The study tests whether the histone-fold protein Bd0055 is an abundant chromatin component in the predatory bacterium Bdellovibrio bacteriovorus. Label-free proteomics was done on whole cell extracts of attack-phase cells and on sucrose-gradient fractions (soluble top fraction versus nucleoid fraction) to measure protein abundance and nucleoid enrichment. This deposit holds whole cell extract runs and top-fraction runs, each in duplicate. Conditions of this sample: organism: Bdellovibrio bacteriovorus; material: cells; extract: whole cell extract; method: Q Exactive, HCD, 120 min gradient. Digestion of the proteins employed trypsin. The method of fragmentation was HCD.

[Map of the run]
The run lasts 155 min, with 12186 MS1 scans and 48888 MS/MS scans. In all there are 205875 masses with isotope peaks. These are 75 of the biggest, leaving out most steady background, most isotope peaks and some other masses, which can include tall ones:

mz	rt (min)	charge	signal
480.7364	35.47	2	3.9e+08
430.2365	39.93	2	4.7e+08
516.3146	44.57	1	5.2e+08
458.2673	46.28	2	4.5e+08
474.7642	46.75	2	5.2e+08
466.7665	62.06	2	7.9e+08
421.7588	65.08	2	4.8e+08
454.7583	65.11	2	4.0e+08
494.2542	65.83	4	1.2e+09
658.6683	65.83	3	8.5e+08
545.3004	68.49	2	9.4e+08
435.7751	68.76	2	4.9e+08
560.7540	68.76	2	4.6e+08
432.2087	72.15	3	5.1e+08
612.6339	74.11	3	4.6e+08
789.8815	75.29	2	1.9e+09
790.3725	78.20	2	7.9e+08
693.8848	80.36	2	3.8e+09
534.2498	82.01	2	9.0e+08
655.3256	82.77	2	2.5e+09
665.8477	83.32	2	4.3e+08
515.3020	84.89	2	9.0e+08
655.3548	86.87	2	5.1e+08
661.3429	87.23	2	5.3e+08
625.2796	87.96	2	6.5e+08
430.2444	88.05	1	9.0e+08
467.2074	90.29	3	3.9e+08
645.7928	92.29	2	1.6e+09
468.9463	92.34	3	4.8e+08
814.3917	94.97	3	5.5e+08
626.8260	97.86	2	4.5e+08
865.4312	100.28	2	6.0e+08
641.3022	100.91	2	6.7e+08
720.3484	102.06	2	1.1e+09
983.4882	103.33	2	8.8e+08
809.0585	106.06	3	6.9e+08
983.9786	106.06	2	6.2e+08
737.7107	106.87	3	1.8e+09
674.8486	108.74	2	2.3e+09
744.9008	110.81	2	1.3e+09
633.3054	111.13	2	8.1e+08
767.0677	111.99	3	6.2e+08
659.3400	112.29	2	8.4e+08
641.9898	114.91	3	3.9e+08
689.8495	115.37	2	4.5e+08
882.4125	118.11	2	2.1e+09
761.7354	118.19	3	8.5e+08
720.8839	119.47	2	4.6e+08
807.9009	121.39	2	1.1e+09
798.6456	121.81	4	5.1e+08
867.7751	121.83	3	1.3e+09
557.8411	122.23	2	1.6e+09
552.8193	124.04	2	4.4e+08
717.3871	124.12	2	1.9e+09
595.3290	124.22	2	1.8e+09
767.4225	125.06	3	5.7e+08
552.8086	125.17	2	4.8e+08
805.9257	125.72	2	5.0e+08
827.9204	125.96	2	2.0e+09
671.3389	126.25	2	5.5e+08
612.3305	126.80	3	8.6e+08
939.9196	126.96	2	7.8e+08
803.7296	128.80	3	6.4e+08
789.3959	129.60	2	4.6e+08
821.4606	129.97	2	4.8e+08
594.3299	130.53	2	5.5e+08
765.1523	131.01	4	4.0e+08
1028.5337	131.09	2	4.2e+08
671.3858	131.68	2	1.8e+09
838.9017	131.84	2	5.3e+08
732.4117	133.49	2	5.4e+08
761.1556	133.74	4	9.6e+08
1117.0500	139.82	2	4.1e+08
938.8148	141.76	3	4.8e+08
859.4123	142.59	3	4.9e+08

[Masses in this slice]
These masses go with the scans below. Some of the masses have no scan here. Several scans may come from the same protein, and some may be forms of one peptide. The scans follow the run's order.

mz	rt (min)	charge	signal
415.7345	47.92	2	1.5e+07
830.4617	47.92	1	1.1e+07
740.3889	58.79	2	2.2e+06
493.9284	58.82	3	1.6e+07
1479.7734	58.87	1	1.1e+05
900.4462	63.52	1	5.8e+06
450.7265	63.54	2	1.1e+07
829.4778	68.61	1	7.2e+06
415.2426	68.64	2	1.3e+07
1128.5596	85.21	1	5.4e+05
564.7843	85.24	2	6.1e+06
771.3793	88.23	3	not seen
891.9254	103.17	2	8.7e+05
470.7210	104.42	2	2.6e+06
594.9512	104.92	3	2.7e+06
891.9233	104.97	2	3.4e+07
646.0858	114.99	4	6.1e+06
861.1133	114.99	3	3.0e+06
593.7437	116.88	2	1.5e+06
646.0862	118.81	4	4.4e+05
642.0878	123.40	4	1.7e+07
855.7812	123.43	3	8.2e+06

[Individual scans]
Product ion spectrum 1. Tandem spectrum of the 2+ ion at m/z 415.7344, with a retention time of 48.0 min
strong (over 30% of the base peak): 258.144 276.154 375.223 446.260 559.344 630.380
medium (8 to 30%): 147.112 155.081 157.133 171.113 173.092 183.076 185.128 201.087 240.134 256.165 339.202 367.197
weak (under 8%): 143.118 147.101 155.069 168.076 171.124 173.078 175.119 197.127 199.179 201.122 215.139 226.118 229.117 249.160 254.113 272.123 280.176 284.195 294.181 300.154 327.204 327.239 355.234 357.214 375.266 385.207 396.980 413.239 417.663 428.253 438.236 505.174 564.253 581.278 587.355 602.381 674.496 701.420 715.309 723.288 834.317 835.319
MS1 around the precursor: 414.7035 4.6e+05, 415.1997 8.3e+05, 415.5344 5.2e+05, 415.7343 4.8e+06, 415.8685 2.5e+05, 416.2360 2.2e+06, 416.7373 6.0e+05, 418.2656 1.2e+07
Peaks accounted for:
147.112 y1 +K
276.154 y2 +E
375.223 y3 +V
446.260 y4 +A
559.344 y5 +L
280.176 y5 2+
630.380 y6 +A
701.420 y7 +A
201.087 b2 +EA
272.123 b3 +A
385.207 b4 +L
258.144 y2-H2O
357.214 y3-H2O
428.253 y4-H2O
183.076 b2-H2O
254.113 b3-H2O
367.197 b4-H2O
438.236 b5-H2O
173.092 a2
143.118 int. AV-CO
157.133 int. AL-CO
171.113 int. AV
185.128 int. AL
201.122 int. VE-CO
229.117 int. VE
256.165 int. AAL
284.195 int. LAV
300.154 int. AVE
327.204 int. AALA
355.234 int. ALAV
413.239 int. LAVE
Assignment: EAALAVEK
Reliability: very high
From: Dihydrolipoyl dehydrogenase (lpdA, Q6MJP0)

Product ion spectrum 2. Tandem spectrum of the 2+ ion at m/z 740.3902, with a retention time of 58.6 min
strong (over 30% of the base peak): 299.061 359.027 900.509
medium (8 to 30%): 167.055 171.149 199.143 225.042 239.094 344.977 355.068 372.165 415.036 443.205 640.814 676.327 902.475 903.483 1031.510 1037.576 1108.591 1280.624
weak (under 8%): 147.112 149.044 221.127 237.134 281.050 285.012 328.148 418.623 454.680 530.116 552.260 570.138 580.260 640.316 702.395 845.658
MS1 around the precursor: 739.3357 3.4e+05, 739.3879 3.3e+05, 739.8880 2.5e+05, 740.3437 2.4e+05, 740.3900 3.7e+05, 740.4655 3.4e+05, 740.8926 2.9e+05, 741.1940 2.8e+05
Peaks accounted for:
900.509 y8
1037.576 y9 +H
1108.591 y10 +A
372.165 b3 +SFH
443.205 b4 +A
580.260 b5 +H
Assignment: SFHAHPTLSEVVR
Reliability: high
From: Dihydrolipoyl dehydrogenase (lpdA, Q6MJP0)

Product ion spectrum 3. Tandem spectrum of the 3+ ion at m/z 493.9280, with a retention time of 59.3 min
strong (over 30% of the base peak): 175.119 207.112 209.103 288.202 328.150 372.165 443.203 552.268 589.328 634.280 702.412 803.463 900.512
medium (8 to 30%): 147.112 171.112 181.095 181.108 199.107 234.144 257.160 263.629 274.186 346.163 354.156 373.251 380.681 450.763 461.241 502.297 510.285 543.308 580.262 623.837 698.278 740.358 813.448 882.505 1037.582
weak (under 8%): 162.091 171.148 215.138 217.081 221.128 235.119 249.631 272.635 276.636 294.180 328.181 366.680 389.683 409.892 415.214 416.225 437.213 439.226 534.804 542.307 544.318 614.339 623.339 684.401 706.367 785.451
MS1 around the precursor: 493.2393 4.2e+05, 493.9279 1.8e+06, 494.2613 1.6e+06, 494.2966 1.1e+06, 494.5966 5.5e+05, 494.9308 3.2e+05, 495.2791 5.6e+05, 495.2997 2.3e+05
Same neutral mass as scan 2, at another charge. The peaks in common include that scan's b3, b4, b5, y8 and y9.
Peaks accounted for:
175.119 y1 +R
274.186 y2 +V
373.251 y3 +V
502.297 y4 +E
589.328 y5 +S
702.412 y6 +L
803.463 y7 +T
900.512 y8 +P
450.763 y8 2+
1037.582 y9 +H
623.339 y11 2+ +HA
372.165 b3 +SFH
443.203 b4 +A
580.262 b5 +H
389.683 b7 2+ +PT
257.160 y2-NH3
684.401 y6-H2O
785.451 y7-H2O
882.505 y8-H2O
510.285 y9-H2O 2+
614.339 y11-H2O 2+
354.156 b3-H2O
380.681 b7-H2O 2+
437.213 b8-H2O 2+
207.112 a2
552.268 a5
171.112 int. PT-CO
181.095 int. PT-H2O
181.108 int. HA-CO
199.107 int. PT
209.103 int. HA
215.138 int. TL
217.081 int. SE
235.119 int. HP
346.163 int. HAH
Assignment: SFHAHPTLSEVVR
Reliability: very high
From: Dihydrolipoyl dehydrogenase (lpdA, Q6MJP0)

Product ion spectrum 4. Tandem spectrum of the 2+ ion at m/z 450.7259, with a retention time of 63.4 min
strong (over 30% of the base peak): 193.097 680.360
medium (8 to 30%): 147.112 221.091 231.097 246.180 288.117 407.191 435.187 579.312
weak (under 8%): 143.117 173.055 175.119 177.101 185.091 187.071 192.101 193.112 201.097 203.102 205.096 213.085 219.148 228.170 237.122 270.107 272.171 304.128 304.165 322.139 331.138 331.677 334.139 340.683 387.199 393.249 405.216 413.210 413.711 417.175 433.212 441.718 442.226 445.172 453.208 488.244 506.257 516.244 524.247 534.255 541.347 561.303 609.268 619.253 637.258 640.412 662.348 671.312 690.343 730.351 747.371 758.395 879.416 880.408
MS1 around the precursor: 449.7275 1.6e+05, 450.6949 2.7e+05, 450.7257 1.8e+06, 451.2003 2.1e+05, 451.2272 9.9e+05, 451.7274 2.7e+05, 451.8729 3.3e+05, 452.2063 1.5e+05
Peaks accounted for:
147.112 y1 +K
246.180 y2 +V
393.249 y3 +F
579.312 y5 +EG
680.360 y6 +T
340.683 y6 2+
221.091 b2 +GY
322.139 b3 +T
228.170 y2-H2O
561.303 y5-H2O
662.348 y6-H2O
331.677 y6-H2O 2+
413.210 y7-H2O 2+
304.128 b3-H2O
637.258 b6-H2O
193.097 a2
441.718 parent-H2O 2+
177.101 int. GF-CO
187.071 int. EG
203.102 int. TE-CO
205.096 int. GF
213.085 int. TE-H2O
231.097 int. TE
270.107 int. TEG-H2O
288.117 int. TEG
304.165 int. GFV
334.139 int. EGF
435.187 int. TEGF
Assignment: GYTEGFVK
Reliability: very high
From: Dihydrolipoyl dehydrogenase (lpdA, Q6MJP0)

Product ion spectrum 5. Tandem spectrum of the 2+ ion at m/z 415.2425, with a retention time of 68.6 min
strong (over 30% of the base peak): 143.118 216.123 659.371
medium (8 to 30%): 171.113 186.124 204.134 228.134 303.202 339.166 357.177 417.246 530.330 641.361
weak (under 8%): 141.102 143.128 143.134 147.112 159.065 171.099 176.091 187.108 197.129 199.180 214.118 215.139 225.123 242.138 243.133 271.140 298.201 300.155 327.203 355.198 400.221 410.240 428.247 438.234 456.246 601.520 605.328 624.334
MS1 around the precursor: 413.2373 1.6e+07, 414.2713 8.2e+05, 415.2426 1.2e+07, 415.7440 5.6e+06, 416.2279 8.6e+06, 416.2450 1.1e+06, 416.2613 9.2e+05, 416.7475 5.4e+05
Peaks accounted for:
147.112 y1 +K
204.134 y2 +G
303.202 y3 +V
417.246 y4 +N
530.330 y5 +I
659.371 y6 +E
171.113 b2 +GL
300.155 b3 +E
186.124 y2-H2O
187.108 y2-NH3
400.221 y4-NH3
641.361 y6-H2O
143.118 a2
214.118 int. NV
215.139 int. LE-CO
225.123 int. LE-H2O
228.134 int. IN
243.133 int. LE
271.140 int. NVG
327.203 int. INV
339.166 int. EIN-H2O
357.177 int. EIN
456.246 int. EINV
Assignment: GLEINVGK
Reliability: very high
From: Dihydrolipoyl dehydrogenase (lpdA, Q6MJP0)

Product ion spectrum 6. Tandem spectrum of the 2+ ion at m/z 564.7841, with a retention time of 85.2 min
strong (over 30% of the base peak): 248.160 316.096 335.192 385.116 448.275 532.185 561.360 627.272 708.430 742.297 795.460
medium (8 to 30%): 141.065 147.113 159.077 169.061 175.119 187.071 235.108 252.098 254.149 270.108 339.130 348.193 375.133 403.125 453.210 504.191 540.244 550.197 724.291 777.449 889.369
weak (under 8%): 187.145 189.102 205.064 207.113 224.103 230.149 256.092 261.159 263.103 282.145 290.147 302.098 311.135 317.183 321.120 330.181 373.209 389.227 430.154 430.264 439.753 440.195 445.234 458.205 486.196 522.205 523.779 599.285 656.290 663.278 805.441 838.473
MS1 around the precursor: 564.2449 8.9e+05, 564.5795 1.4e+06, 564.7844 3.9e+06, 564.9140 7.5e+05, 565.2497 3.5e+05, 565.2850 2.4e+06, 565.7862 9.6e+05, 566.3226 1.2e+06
Peaks accounted for:
147.113 y1 +K
248.160 y2 +T
335.192 y3 +S
448.275 y4 +L
561.360 y5 +L
708.430 y6 +F
795.460 y7 +S
187.071 b2 +EG
230.149 y2-H2O
317.183 y3-H2O
430.264 y4-H2O
777.449 y7-H2O
389.227 y7-H2O 2+
169.061 b2-H2O
270.108 b3-CH4SO
316.096 b3-H2O
403.125 b4-H2O
550.197 b5-H2O
663.278 b6-H2O
159.077 a2
205.064 int. GM[+15.9949]
207.113 int. SF-CO
235.108 int. SF
261.159 int. FL
330.181 int. SFL-H2O
348.193 int. SFL
Assignment: EGM[+15.9949]SFLLSTK
Reliability: very high
From: Dihydrolipoyl dehydrogenase (lpdA, Q6MJP0)

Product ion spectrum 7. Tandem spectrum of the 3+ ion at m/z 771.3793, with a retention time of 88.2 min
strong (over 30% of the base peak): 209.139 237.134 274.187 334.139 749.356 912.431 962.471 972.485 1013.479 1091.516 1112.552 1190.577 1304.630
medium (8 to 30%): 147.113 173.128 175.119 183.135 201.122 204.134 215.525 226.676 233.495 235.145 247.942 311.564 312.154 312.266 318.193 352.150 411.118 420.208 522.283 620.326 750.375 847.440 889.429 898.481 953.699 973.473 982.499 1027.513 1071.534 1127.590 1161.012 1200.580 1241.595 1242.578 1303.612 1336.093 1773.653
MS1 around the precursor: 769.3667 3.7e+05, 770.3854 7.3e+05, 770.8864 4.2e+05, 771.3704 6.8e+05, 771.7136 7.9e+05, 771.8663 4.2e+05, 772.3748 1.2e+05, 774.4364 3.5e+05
Peaks accounted for:
147.113 y1 +K
204.134 y2 +G
420.208 y4 +TD
620.326 y6 +SL
749.356 y7 +E
912.431 y8 +Y
1013.479 y9 +T
1112.552 y10 +V
1241.595 y11 +E
201.122 b2 +VT
972.485 b10
1071.534 b11 +V
1200.580 b12 +E
173.128 a2
Assignment: VTGSK[+57.0215]VGNDGVEVTYESLTDGK
Reliability: moderate
From: Dihydrolipoyl dehydrogenase (lpdA, Q6MJP0), if the peptide is right

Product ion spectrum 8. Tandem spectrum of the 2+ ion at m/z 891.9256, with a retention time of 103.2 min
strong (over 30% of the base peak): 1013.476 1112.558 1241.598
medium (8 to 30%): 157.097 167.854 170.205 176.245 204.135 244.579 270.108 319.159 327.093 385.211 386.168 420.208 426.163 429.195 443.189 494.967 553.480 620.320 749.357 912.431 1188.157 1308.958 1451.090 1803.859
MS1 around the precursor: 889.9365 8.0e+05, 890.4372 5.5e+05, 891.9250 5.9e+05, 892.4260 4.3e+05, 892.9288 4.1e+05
Peaks accounted for:
204.135 y2 +GK
319.159 y3 +D
420.208 y4 +T
620.320 y6 +SL
749.357 y7 +E
912.431 y8 +Y
1013.476 y9 +T
1112.558 y10 +V
1241.598 y11 +E
157.097 b2 +VG
386.168 b4 +ND
443.189 b5 +G
426.163 b5-NH3
385.211 int. GVEV
Assignment: VGNDGVEVTYESLTDGK
Reliability: very high
From: Dihydrolipoyl dehydrogenase (lpdA, Q6MJP0)

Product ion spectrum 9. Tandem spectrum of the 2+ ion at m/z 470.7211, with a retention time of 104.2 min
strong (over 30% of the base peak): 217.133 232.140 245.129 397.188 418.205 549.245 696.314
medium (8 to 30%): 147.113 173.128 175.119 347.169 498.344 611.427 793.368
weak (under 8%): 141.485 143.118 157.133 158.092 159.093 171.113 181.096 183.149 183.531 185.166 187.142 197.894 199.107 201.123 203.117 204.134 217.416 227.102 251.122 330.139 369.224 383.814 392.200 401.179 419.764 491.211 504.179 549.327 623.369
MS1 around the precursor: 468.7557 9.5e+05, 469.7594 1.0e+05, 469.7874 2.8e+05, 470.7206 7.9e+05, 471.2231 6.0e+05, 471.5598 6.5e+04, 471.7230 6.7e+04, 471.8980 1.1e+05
Peaks accounted for:
175.119 y1 +R
232.140 y2 +G
347.169 y3 +N[+0.9840]
418.205 y4 +A
549.245 y5 +M
696.314 y6 +F
793.368 y7 +P
397.188 y7 2+
245.129 b2 +FP
392.200 b3 +F
158.092 y1-NH3
330.139 y3-NH3
401.179 y4-NH3
217.133 a2
Assignment: FPFMAN[+0.9840]GR
Reliability: very high
From: Dihydrolipoyl dehydrogenase (lpdA, Q6MJP0)

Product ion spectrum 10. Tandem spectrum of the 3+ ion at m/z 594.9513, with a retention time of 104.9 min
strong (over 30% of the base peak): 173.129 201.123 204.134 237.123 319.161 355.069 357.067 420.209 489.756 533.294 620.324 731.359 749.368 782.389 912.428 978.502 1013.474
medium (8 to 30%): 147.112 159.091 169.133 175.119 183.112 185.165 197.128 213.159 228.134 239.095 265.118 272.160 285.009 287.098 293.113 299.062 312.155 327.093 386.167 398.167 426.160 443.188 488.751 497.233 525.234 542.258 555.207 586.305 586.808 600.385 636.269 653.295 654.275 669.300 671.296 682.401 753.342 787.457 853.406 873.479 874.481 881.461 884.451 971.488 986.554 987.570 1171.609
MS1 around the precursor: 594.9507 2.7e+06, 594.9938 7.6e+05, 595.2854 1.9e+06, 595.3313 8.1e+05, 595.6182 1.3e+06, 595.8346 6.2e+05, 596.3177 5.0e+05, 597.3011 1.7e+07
Same neutral mass as scan 8, at another charge, but 2 min later. Recurring here: that scan's b5, y2, y3, y4, y6, y7, y8 and y9.
Peaks accounted for:
147.112 y1 +K
204.134 y2 +G
319.161 y3 +D
420.209 y4 +T
533.294 y5 +L
620.324 y6 +S
749.368 y7 +E
912.428 y8 +Y
1013.474 y9 +T
386.167 b4
443.188 b5 +G
542.258 b6 +V
671.296 b7 +E
731.359 y7-H2O
426.160 b5-NH3
525.234 b6-NH3
653.295 b7-H2O
654.275 b7-NH3
753.342 b8-NH3
853.406 b9-H2O
173.129 int. VT-CO
183.112 int. VT-H2O
201.123 int. VT
237.123 int. TY-CO
265.118 int. TY
287.098 int. GND
293.113 int. YE
Assignment: VGNDGVEVTYESLTDGK
Reliability: very high
From: Dihydrolipoyl dehydrogenase (lpdA, Q6MJP0)
Likely co-fragmented peptide: VQTGLISISSDHISLGR (3+, m/z 595.00): y1 175.119, b2 228.134, y6 682.401, y9 971.488, b10 986.554, y11 1171.609

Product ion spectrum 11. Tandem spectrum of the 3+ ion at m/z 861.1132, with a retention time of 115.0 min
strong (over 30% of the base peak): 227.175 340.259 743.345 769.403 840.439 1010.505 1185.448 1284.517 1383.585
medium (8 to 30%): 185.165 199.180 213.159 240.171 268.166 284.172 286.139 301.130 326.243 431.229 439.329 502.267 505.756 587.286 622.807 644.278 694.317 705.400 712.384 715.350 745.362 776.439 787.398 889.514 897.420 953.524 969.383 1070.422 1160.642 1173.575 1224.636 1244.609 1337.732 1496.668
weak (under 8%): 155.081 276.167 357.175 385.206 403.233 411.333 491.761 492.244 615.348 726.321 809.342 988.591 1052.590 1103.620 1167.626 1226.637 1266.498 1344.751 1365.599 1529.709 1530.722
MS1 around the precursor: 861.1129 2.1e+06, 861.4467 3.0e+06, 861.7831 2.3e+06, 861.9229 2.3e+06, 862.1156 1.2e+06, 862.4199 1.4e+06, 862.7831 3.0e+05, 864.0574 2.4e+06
Peaks accounted for:
284.172 y2 +HK
712.384 y6
769.403 y7 +G
385.206 y7 2+
840.439 y8 +A
953.524 y9 +I
1052.590 y10 +V
1167.626 y11 +D
1224.636 y12 +G
1337.732 y13 +I
301.130 b2 +HY
644.278 b5 +QTN
743.345 b6 +V
897.420 b8 +PG
1010.505 b9 +I
505.756 b9 2+
1173.575 b10 +Y
587.286 b10 2+
1244.609 b11 +A
622.807 b11 2+
705.400 y7-CH4SO
776.439 y8-CH4SO
988.591 y10-CH4SO
1103.620 y11-CH4SO
1160.642 y12-CH4SO
726.321 b6-NH3
715.350 a6
155.081 int. PG
185.165 int. VI-CO
213.159 int. VI
268.166 int. PGI
286.139 int. IGD
357.175 int. AIGD
431.229 int. PGIY
502.267 int. PGIYA
615.348 int. PGIYAI
Assignment: HYQTNVPGIYAIGDVIAGPM[+15.9949]LAHK
Reliability: very high
From: Dihydrolipoyl dehydrogenase (lpdA, Q6MJP0)

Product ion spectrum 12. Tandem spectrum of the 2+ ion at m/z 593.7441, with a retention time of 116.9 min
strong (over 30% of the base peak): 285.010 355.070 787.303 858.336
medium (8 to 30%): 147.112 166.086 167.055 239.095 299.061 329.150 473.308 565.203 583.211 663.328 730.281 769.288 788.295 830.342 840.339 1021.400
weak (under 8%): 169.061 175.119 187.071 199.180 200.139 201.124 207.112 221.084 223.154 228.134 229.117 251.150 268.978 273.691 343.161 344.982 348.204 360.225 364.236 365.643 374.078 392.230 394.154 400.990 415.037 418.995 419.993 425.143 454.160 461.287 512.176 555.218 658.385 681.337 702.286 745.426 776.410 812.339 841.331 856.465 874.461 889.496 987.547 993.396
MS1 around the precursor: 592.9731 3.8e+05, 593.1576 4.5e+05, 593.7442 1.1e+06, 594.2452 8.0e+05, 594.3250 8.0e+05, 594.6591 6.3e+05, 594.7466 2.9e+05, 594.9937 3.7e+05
Peaks accounted for: none
Assignment: not identified
Part of the spectrum fits: EGFPLHLIESGQLNVK (3+, m/z 594.32): y1 147.112, b2 187.071, y3 360.225, y4 473.308, y6 658.385, b6 681.337, y8 874.461, y9 987.547

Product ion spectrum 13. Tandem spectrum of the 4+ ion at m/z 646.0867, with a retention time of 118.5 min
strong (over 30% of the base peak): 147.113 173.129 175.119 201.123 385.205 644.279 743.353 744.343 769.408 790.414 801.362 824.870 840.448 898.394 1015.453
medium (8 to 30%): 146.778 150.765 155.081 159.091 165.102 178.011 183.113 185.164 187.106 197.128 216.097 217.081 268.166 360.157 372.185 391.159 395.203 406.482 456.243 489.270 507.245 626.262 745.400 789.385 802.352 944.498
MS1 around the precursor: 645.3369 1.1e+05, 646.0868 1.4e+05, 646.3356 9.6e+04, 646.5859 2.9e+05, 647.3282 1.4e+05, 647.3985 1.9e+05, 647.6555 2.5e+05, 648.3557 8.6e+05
Same neutral mass as scan 11, at another charge, but 4 min later. The peaks in common include that scan's b5, b6, y7, y7 2+ and y8.
Peaks accounted for:
147.113 y1 +K
769.408 y7
385.205 y7 2+
840.448 y8 +A
644.279 b5
743.353 b6 +V
372.185 b6 2+
626.262 b5-H2O
268.166 int. PGI
Assignment: HYQTNVPGIYAIGDVIAGPM[+15.9949]LAHK
Reliability: low
From: Dihydrolipoyl dehydrogenase (lpdA, Q6MJP0), if the peptide is right

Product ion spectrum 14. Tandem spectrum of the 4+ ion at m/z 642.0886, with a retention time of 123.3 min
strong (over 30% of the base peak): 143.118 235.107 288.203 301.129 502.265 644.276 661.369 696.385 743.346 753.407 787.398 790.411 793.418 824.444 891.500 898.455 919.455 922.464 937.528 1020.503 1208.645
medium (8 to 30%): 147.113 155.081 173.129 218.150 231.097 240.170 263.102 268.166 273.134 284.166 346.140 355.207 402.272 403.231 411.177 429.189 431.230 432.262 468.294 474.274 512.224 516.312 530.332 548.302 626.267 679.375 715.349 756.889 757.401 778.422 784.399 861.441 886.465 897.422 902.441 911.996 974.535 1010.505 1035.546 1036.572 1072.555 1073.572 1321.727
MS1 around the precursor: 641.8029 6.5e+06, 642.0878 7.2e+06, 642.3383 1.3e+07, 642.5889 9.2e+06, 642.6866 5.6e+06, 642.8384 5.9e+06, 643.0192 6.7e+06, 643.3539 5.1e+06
Relative to scan 11, this peptide measures about 15.99 Da lighter. The peaks in common include scan 11's b2, b5, b6, b8 and b9. Shifted by that mass: that scan's y6 to 696.385, y7 to 753.407, y8 to 824.444, y9 to 937.528, y12 to 1208.645.
Peaks accounted for:
147.113 y1 +K
355.207 y3 +AH
468.294 y4 +L
696.385 y6 +PM
753.407 y7 +G
824.444 y8 +A
937.528 y9 +I
1208.645 y12 +GDV
1321.727 y13 +I
661.369 y13 2+
778.422 y15 2+ +YA
911.996 y18 2+ +PGI
679.375 y20 3+ +NV
301.129 b2 +HY
429.189 b3 +Q
644.276 b5 +TN
743.346 b6 +V
897.422 b8 +PG
1010.505 b9 +I
411.177 b3-H2O
512.224 b4-H2O
626.267 b5-H2O
898.455 b17-NH3 2+
273.134 a2
715.349 a6
155.081 int. PG
235.107 int. YA
268.166 int. PGI
431.230 int. PGIY
502.265 int. PGIYA
Assignment: HYQTNVPGIYAIGDVIAGPMLAHK
Reliability: very high
From: Dihydrolipoyl dehydrogenase (lpdA, Q6MJP0)

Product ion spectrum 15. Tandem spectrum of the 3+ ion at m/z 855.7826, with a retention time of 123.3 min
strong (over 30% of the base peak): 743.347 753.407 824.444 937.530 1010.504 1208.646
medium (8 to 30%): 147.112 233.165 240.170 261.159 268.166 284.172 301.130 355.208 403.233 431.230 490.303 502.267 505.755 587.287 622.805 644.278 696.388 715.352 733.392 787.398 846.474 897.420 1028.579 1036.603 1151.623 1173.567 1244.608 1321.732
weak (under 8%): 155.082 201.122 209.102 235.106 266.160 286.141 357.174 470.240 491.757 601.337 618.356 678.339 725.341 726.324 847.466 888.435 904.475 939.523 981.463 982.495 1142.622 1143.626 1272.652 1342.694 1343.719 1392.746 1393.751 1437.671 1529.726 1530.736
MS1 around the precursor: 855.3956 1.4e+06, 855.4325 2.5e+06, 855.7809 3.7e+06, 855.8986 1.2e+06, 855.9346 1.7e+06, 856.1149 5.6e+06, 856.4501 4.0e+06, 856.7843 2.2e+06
The same neutral mass as scan 14, in a different charge state and at about the same time. Shared peaks include scan 14's y1, y3, y6, y7, y8, y9, y12 and y13.
Peaks accounted for:
147.112 y1 +K
284.172 y2 +H
355.208 y3 +A
696.388 y6 +PML
753.407 y7 +G
824.444 y8 +A
937.530 y9 +I
1036.603 y10 +V
1151.623 y11 +D
1208.646 y12 +G
1321.732 y13 +I
301.130 b2 +HY
644.278 b5 +QTN
743.347 b6 +V
897.420 b8 +PG
1010.504 b9 +I
505.755 b9 2+
1173.567 b10 +Y
587.287 b10 2+
1244.608 b11 +A
622.805 b11 2+
1529.726 b14 +IGD
266.160 y2-H2O
725.341 b6-H2O
726.324 b6-NH3
715.352 a6
155.082 int. PG
209.102 int. AH
235.106 int. YA
268.166 int. PGI
286.141 int. IGD
357.174 int. AIGD
431.230 int. PGIY
502.267 int. PGIYA
1530.736 b14 isotope
Assignment: HYQTNVPGIYAIGDVIAGPMLAHK
Reliability: very high
From: Dihydrolipoyl dehydrogenase (lpdA, Q6MJP0)

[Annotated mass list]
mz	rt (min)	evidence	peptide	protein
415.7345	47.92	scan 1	EAALAVEK	lpdA
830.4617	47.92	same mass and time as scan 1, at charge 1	EAALAVEK	lpdA
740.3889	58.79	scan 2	SFHAHPTLSEVVR	lpdA
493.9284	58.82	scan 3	SFHAHPTLSEVVR	lpdA
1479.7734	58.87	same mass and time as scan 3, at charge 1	SFHAHPTLSEVVR	lpdA
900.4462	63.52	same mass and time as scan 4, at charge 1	GYTEGFVK	lpdA
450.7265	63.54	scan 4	GYTEGFVK	lpdA
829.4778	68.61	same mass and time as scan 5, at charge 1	GLEINVGK	lpdA
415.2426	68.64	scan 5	GLEINVGK	lpdA
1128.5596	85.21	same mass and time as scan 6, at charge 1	EGM[+15.9949]SFLLSTK	lpdA
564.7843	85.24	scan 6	EGM[+15.9949]SFLLSTK	lpdA
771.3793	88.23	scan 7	VTGSK[+57.0215]VGNDGVEVTYESLTDGK (uncertain)	lpdA, if the peptide is right
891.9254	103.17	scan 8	VGNDGVEVTYESLTDGK	lpdA
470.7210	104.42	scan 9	FPFMAN[+0.9840]GR	lpdA
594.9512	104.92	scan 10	VGNDGVEVTYESLTDGK	lpdA
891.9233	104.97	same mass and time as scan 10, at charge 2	VGNDGVEVTYESLTDGK	lpdA
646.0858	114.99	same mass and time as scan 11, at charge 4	HYQTNVPGIYAIGDVIAGPM[+15.9949]LAHK	lpdA
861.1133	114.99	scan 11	HYQTNVPGIYAIGDVIAGPM[+15.9949]LAHK	lpdA
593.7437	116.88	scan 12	unknown	-
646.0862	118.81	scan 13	HYQTNVPGIYAIGDVIAGPM[+15.9949]LAHK (uncertain)	lpdA, if the peptide is right
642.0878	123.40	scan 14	HYQTNVPGIYAIGDVIAGPMLAHK	lpdA
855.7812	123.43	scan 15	HYQTNVPGIYAIGDVIAGPMLAHK	lpdA

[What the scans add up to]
- Scans 1, 2, 3, 4, 5, 6, 8, 9, 10, 11, 14 and 15: 8 peptides of Dihydrolipoyl dehydrogenase (lpdA, Q6MJP0). These scans cover residues 230-239, 245-261, 303-326, 374-389, 394-401 and 444-464 of its 469 residues. Scans 7 and 13 may belong here too.